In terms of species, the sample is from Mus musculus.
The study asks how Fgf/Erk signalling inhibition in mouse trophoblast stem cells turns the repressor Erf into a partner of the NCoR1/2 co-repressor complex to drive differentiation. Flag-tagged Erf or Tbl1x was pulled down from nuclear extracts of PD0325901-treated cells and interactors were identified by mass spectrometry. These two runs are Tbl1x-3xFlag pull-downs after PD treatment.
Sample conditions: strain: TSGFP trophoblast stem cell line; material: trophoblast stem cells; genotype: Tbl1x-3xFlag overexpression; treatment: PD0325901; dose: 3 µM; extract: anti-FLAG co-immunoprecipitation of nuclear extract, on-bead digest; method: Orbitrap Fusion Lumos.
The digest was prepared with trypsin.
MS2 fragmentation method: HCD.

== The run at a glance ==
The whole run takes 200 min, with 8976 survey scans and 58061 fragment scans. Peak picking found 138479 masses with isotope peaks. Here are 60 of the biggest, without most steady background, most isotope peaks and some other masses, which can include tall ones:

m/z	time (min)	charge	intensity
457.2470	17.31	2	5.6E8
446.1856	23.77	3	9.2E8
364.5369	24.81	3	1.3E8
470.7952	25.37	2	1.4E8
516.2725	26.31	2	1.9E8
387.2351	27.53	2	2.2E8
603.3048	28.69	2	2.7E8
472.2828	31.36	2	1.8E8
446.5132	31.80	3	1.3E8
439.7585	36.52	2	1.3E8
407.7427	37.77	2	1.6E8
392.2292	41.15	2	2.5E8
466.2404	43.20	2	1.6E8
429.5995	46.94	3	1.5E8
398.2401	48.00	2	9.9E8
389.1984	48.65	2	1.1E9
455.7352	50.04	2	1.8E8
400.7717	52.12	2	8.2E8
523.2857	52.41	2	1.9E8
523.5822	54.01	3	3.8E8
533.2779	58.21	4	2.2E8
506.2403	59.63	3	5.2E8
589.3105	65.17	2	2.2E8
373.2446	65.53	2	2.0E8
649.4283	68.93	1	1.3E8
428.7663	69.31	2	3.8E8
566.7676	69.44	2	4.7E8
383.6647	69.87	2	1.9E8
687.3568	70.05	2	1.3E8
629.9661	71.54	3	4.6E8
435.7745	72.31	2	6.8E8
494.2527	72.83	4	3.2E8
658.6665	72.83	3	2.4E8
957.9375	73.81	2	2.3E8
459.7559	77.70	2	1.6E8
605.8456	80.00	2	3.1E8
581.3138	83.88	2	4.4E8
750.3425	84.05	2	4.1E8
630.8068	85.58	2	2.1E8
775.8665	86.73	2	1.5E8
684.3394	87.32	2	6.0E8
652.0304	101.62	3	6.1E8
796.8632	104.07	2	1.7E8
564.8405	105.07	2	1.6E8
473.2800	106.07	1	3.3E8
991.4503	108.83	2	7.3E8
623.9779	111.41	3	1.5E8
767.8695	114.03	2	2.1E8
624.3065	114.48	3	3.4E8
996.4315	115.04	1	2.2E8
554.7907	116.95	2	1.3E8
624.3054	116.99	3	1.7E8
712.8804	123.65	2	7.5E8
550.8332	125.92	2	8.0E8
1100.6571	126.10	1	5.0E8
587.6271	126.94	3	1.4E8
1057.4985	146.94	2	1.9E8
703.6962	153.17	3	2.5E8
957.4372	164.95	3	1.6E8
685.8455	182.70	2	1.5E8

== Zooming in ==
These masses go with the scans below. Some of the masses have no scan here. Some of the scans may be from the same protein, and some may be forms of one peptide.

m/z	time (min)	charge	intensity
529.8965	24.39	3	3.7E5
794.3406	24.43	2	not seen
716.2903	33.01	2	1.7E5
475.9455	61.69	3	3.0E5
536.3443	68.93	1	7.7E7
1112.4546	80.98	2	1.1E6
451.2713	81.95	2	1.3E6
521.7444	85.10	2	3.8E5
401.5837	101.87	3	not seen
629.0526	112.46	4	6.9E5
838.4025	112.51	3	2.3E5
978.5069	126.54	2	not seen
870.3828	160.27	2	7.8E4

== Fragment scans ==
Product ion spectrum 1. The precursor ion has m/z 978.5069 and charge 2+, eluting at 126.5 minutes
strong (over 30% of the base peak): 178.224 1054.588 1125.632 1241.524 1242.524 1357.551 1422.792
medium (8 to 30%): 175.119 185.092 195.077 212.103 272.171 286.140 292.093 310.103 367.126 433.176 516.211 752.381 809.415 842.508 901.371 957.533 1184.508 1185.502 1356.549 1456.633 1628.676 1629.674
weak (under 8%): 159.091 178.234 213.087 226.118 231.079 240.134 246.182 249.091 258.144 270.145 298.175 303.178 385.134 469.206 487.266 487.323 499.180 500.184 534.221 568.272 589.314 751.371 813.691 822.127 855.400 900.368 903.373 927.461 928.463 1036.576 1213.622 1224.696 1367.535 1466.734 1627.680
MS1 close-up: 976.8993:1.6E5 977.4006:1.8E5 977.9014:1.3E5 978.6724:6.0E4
Proposed peptide: DGLM[+15.9949]TPTVAPN[+0.9840]GAQVLQVK
Confidence: very strong, 99%
Fragment annotation:
- y2, 246.18
- a3, 258.14
- b3, 286.14
- internal PTV, 298.18
- b4, 433.18
- internal PN[+0.9840]GAQ, 469.21
- y4, 487.32
- b5-H2O, 516.21
- b5, 534.22
- internal PN[+0.9840]GAQV, 568.27
- y8, 842.51
- y9, 957.53
- y10, 1054.59
- y11, 1125.63
- y12, 1224.70
- y14, 1422.79

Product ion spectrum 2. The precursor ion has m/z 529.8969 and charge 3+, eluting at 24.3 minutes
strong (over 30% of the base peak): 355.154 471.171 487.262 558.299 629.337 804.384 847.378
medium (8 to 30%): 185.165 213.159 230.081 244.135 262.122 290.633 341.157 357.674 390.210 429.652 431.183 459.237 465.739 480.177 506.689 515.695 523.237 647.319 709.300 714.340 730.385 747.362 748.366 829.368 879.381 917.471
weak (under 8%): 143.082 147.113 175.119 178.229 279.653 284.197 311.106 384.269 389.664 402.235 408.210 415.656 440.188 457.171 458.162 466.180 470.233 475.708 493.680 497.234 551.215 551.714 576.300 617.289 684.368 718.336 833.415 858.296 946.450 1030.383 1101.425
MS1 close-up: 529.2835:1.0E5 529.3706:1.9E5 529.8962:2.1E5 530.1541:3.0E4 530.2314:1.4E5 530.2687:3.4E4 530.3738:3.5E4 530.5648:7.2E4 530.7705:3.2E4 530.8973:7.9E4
Proposed peptide: RNHDGEC[+45.9877]TAAPTNR
Confidence: very strong, 99%
Fragment annotation:
- internal AA, 143.08
- y1, 175.12
- y4++, 244.14
- b4++, 262.12
- y5++, 279.65
- b5++, 290.63
- b6++, 355.15
- y3, 390.21
- b3, 408.21
- b7++, 429.65
- y4-NH3, 470.23
- b8-H2O++, 471.17
- b8++, 480.18
- y4, 487.26
- b9-H2O++, 506.69
- b9++, 515.70
- b4, 523.24
- b10++, 551.22
- b10++ isotope, 551.71
- y5, 558.30
- y6, 629.34
- b6, 709.30
- y7, 730.39
- b7, 858.30
- y8, 879.38
- b9, 1030.38
- b10, 1101.43

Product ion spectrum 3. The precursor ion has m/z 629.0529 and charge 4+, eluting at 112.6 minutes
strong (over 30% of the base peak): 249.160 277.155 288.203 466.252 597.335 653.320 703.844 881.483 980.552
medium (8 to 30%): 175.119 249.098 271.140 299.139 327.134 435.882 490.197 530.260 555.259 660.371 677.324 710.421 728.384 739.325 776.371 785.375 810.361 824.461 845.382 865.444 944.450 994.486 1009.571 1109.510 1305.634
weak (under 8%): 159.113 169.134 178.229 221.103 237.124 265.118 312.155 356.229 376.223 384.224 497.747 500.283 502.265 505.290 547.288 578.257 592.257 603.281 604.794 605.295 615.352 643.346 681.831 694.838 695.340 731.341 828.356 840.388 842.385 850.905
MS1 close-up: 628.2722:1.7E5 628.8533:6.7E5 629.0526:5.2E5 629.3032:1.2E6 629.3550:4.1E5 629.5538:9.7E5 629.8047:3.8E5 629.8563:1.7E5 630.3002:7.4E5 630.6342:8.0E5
Proposed peptide: YYYIQNVYTPVDEHVYPGHR
Confidence: very strong, 99%
Fragment annotation:
- y1, 175.12
- internal YT-CO, 237.12
- internal YT, 265.12
- a2, 299.14
- internal PVD, 312.16
- b2, 327.13
- y11+++, 435.88
- y4, 466.25
- b3, 490.20
- y8++, 497.75
- y9++, 555.26
- internal PVDEH, 578.26
- b4, 603.28
- y10++, 604.79
- y10++ isotope, 605.30
- y11++, 653.32
- internal PVDEHV, 677.32
- y12-H2O++, 694.84
- y12-H2O++ isotope, 695.34
- y12++, 703.84
- y6, 728.38
- b5, 731.34
- y13-H2O++, 776.37
- y13++, 785.38
- b6-NH3, 828.36
- b6, 845.38
- y7, 865.44
- b7, 944.45
- y8, 994.49
- y9, 1109.51
Another precursor seems to contribute: IYVGNLPPDIR, charge 2, m/z 628.85; its peaks: b2 277.16, y2 288.20, b3 376.22, y4 500.28, b5 547.29, y5 597.34, b6 660.37, y6 710.42, y7 824.46, y8 881.48, y9 980.55

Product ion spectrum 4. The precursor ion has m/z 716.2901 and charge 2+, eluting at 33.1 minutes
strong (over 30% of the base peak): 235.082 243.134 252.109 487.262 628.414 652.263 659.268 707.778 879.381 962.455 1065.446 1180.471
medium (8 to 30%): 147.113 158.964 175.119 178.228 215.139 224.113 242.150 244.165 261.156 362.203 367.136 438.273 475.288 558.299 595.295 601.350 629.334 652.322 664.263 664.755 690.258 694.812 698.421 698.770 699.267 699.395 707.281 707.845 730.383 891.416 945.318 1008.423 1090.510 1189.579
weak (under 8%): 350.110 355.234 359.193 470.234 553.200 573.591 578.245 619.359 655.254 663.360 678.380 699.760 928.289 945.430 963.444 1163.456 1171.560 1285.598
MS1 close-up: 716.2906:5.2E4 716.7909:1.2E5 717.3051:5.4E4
Against scan 2, this peptide measures about 156.10 Da lighter. Recurring here: scan 2's y1, y4, y5, y6, y7 and y8. Moved by the same mass: that scan's b3 to 252.11 (b2 here), b4 to 367.14 (b3 here), b6 to 553.20 (b5 here), b10 to 945.32 (b9 here).
Proposed peptide: NHDGEC[+45.9877]TAAPTNR
Confidence: very strong, 99%
Fragment annotation:
- y1, 175.12
- a2, 224.11
- b2-NH3, 235.08
- b2, 252.11
- b3-NH3, 350.11
- b3, 367.14
- y4-NH3, 470.23
- y4, 487.26
- b5, 553.20
- y5, 558.30
- y6, 629.33
- y12++, 659.27
- p-H2O++, 707.28
- p-NH3++, 707.78
- y7, 730.38
- y8, 879.38
- b9-NH3, 928.29
- b9, 945.32
- y9, 1008.42
- y10, 1065.45
- y11, 1180.47

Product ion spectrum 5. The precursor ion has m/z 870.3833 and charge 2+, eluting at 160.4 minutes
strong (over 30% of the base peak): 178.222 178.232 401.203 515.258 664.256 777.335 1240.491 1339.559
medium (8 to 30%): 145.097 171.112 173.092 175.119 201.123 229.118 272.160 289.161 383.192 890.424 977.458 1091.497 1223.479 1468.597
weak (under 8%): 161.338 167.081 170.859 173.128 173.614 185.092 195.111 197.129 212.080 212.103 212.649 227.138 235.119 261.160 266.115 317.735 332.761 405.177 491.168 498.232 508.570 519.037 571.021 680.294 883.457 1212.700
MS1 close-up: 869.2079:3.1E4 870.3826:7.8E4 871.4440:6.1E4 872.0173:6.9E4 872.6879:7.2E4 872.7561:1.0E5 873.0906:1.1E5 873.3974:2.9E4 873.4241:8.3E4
Proposed peptide: TAVEVC[+45.9877]NSILC[+45.9877]PENR
Confidence: very strong, 99%
Fragment annotation:
- a2, 145.10
- internal AV, 171.11
- b2, 173.09
- internal SI-CO, 173.13
- y1, 175.12
- internal SI, 201.12
- internal VE, 229.12
- b3, 272.16
- y2, 289.16
- b4-H2O, 383.19
- b4, 401.20
- y4-NH3, 498.23
- y4, 515.26
- y5, 664.26
- y6, 777.34
- y7, 890.42
- y8, 977.46
- y9, 1091.50
- y10-NH3, 1223.48
- y10, 1240.49
- y11, 1339.56
- y12, 1468.60

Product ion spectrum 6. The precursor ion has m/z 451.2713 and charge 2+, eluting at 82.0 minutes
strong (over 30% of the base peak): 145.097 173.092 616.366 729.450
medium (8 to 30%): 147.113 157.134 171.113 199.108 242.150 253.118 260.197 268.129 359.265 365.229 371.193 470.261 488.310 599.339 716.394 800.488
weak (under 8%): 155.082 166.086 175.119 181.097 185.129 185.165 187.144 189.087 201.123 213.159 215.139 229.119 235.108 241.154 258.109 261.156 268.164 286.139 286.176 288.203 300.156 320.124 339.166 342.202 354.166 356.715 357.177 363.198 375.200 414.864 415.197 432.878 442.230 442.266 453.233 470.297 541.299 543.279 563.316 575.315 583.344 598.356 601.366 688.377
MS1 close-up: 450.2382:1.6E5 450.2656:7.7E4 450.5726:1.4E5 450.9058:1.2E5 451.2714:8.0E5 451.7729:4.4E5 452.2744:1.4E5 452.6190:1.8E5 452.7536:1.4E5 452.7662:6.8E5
Proposed peptide: TALQEVLK
Confidence: very strong, 99%
Fragment annotation:
- a2, 145.10
- y1, 147.11
- b2-H2O, 155.08
- internal AL-CO, 157.13
- b2, 173.09
- internal AL, 185.13
- internal VL-CO, 185.17
- internal EV-CO, 201.12
- internal VL, 213.16
- internal EV, 229.12
- internal LQ, 242.15
- internal QE, 258.11
- y2, 260.20
- b3-H2O, 268.16
- b3, 286.18
- internal QEV-H2O, 339.17
- internal EVL, 342.20
- y6-NH3++, 356.72
- internal QEV, 357.18
- y3, 359.27
- y6++, 365.23
- internal LQE, 371.19
- internal ALQE, 442.23
- p-H2O++, 442.27
- internal LQEV, 470.26
- y4-H2O, 470.30
- y4, 488.31
- b5, 543.28
- y5-H2O, 598.36
- y5-NH3, 599.34
- y5, 616.37
- y6, 729.45
- y7, 800.49

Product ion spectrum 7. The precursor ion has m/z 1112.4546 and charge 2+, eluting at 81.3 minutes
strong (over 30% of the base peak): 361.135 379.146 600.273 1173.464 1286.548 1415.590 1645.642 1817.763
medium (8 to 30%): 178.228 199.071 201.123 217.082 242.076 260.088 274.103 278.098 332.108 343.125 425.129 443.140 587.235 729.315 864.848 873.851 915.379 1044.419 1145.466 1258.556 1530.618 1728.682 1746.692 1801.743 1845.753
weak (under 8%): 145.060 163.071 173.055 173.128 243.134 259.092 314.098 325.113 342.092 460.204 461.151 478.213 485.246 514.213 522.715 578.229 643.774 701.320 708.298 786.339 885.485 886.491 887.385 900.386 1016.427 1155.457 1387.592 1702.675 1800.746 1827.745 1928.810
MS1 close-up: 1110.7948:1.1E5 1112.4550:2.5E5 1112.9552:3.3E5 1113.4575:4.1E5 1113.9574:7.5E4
Proposed peptide: RSGPSDEGEEEIEDDTVTN[+0.9840]GS
Confidence: very strong, 98%
Fragment annotation:
- y2-H2O, 145.06
- y2, 163.07
- internal N[+0.9840]G, 173.06
- internal TV-CO, 173.13
- internal DT-H2O, 199.07
- internal TV, 201.12
- internal DT, 217.08
- internal EI, 243.13
- internal EE, 259.09
- y3-H2O, 260.09
- internal TN[+0.9840]G, 274.10
- y3, 278.10
- internal SDE-H2O, 314.10
- internal SDE, 332.11
- y4-H2O, 361.14
- y4, 379.15
- y5-H2O, 460.20
- internal EDDT, 461.15
- y5, 478.21
- b5, 485.25
- b10++, 522.72
- b11-H2O++, 578.23
- b11++, 587.24
- b6, 600.27
- b12++, 643.77
- a7, 701.32
- b13++, 708.30
- b7, 729.32
- b8, 786.34
- b16-H2O++, 864.85
- b16++, 873.85
- a9, 887.39
- b9, 915.38
- a10, 1016.43
- b10, 1044.42
- a11, 1145.47
- b11-H2O, 1155.46
- b11, 1173.46
- a12, 1258.56
- b12, 1286.55
- a13, 1387.59
- b13, 1415.59
- b14, 1530.62
- b15, 1645.64
- b16-H2O, 1728.68
- b16, 1746.69
- a17, 1817.76
- b17-H2O, 1827.75
- b17, 1845.75
- b18-H2O, 1928.81

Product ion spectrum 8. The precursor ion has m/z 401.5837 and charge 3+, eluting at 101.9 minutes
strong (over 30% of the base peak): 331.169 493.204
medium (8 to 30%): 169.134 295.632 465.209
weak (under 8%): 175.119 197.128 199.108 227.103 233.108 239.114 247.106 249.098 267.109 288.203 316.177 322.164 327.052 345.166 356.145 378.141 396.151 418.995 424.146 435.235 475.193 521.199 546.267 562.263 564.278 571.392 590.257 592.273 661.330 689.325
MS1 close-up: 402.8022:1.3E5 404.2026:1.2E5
Proposed peptide: NPVHAIGLLIR
Confidence: strong, 90%
Fragment annotation:
- y1, 175.12
- y2, 288.20
- y5, 571.39

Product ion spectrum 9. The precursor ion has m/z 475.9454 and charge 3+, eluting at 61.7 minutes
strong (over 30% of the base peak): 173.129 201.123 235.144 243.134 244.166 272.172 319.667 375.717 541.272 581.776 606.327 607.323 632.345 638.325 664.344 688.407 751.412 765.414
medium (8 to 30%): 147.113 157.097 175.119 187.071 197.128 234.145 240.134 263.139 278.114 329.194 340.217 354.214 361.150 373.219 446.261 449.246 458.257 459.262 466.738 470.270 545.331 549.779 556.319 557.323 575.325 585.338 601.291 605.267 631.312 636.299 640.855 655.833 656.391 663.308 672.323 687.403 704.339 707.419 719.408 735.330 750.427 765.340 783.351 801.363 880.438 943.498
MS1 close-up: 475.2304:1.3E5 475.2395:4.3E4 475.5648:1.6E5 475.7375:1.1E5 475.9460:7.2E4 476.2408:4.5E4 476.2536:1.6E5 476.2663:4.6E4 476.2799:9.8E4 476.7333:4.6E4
Proposed peptide: KQIISHLFSQPK
Confidence: very strong, 99%
Fragment annotation:
- y1, 147.11
- b2-NH3, 240.13
- y2, 244.17
- b6++, 354.21
- y4, 459.26
- p-NH3+++, 470.27
- y10++, 585.34
- y5, 606.33
- y11-NH3++, 640.86
- b6, 707.42
- y6, 719.41
- y8, 943.50

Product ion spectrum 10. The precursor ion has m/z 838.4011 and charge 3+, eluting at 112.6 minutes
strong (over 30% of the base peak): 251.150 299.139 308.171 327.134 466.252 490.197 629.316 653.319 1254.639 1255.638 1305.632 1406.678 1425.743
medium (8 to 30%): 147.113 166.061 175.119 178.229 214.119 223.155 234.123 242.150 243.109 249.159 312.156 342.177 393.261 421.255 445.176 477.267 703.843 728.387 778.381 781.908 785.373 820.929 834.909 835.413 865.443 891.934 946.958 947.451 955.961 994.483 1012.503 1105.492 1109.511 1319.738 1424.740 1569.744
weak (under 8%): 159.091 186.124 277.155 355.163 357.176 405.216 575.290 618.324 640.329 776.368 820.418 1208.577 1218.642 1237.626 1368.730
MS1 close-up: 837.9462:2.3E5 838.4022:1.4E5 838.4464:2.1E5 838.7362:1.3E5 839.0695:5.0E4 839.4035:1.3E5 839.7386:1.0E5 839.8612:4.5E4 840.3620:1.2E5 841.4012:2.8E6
The same neutral mass as scan 3, in a different charge state and at about the same time. Shared peaks include that scan's y4, y6, y7, y8, y9, y11++, y12++ and y13++.
Proposed peptide: YYYIQNVYTPVDEHVYPGHR
Confidence: very strong, 99%
Fragment annotation:
- y1, 175.12
- internal NV-CO, 186.12
- internal NV, 214.12
- internal IQ, 242.15
- internal QN, 243.11
- internal YI-CO, 249.16
- internal YI, 277.16
- a2, 299.14
- internal PVD, 312.16
- b2, 327.13
- internal QNV, 342.18
- internal YIQ, 405.22
- y4, 466.25
- b3, 490.20
- y5, 629.32
- y11++, 653.32
- y12++, 703.84
- y6, 728.39
- y13-H2O++, 776.37
- y13++, 785.37
- y14++, 834.91
- y14++ isotope, 835.41
- y7, 865.44
- y15++, 891.93
- y16-H2O++, 946.96
- y16-NH3++, 947.45
- y16++, 955.96
- y8, 994.48
- y17++, 1012.50
- y9, 1109.51
- y12, 1406.68
- y13, 1569.74
Another precursor seems to contribute: LHGLPEQFLYGTATK, charge 2, m/z 837.94; its peaks: y1 147.11, b2 251.15, b3 308.17, b4 421.26, y5 477.27, y6 640.33, y11 1254.64, y13 1424.74

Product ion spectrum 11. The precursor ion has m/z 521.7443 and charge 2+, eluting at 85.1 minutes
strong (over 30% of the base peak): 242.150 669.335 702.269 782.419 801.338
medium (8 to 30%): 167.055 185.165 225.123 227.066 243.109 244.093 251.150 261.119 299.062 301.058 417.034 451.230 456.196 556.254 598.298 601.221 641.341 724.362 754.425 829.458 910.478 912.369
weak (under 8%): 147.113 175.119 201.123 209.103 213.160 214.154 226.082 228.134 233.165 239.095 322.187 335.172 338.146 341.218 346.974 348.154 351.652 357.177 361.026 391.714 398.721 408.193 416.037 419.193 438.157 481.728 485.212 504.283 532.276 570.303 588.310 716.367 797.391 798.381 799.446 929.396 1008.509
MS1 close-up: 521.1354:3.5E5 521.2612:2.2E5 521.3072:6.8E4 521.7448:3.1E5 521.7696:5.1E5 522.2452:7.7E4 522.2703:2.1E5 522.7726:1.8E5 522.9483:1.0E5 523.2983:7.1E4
Proposed peptide: LQVTYNC[+45.9877]R
Confidence: very strong, 99%
Fragment annotation:
- y1, 175.12
- a2, 214.15
- b2-NH3, 225.12
- b2, 242.15
- b3, 341.22
- y3, 438.16
- y7-H2O++, 456.20
- y4, 601.22
- y5, 702.27
- y6, 801.34
- y7-NH3, 912.37
- y7, 929.40

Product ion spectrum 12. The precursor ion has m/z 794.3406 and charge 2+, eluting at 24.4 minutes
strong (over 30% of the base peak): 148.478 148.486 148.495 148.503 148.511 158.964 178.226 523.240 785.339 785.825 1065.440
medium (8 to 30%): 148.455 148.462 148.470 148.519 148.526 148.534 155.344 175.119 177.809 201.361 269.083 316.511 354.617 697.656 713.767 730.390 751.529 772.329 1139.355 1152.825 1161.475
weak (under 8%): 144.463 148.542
Same neutral mass as scan 2, at another charge and at about the same time. Recurring here: scan 2's b4, y1 and y7.
Proposed peptide: RNHDGEC[+45.9877]TAAPTNR
Confidence: weak, 60%
Fragment annotation:
- y1, 175.12
- b4, 523.24
- y7, 730.39
- p-H2O++, 785.34
- p-NH3++, 785.83
- y10, 1065.44

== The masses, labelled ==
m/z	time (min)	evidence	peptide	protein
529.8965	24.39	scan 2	RNHDGEC[+45.9877]TAAPTNR	Nup160
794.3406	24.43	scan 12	RNHDGEC[+45.9877]TAAPTNR (uncertain)	Nup160, if the peptide is right
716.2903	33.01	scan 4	NHDGEC[+45.9877]TAAPTNR	Nup160
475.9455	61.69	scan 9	KQIISHLFSQPK	Nup160
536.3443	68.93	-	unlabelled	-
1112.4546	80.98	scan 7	RSGPSDEGEEEIEDDTVTN[+0.9840]GS	Snrpa1
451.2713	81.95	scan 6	TALQEVLK	Rps12
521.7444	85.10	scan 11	LQVTYNC[+45.9877]R	Peg10
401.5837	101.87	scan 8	NPVHAIGLLIR	Nup160
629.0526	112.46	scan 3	YYYIQNVYTPVDEHVYPGHR	Peg10
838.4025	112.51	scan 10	YYYIQNVYTPVDEHVYPGHR	Peg10
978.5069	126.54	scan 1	DGLM[+15.9949]TPTVAPN[+0.9840]GAQVLQVK	Peg10
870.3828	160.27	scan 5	TAVEVC[+45.9877]NSILC[+45.9877]PENR	Tefm

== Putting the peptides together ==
- Scans 1, 3, 10 and 11: 3 peptides of Retrotransposon-derived protein PEG10 (Peg10, Q7TN75). These scans cover residues 754-773, 814-832 and 837-844 of its 958 residues.
- Scans 2, 4, 8 and 9: 4 peptides of Nuclear pore complex protein Nup160 (Nup160, Q9Z0W3). These scans cover residues 633-643, 799-810 and 1126-1139 of its 1402 residues. Scan 12 may belong here too.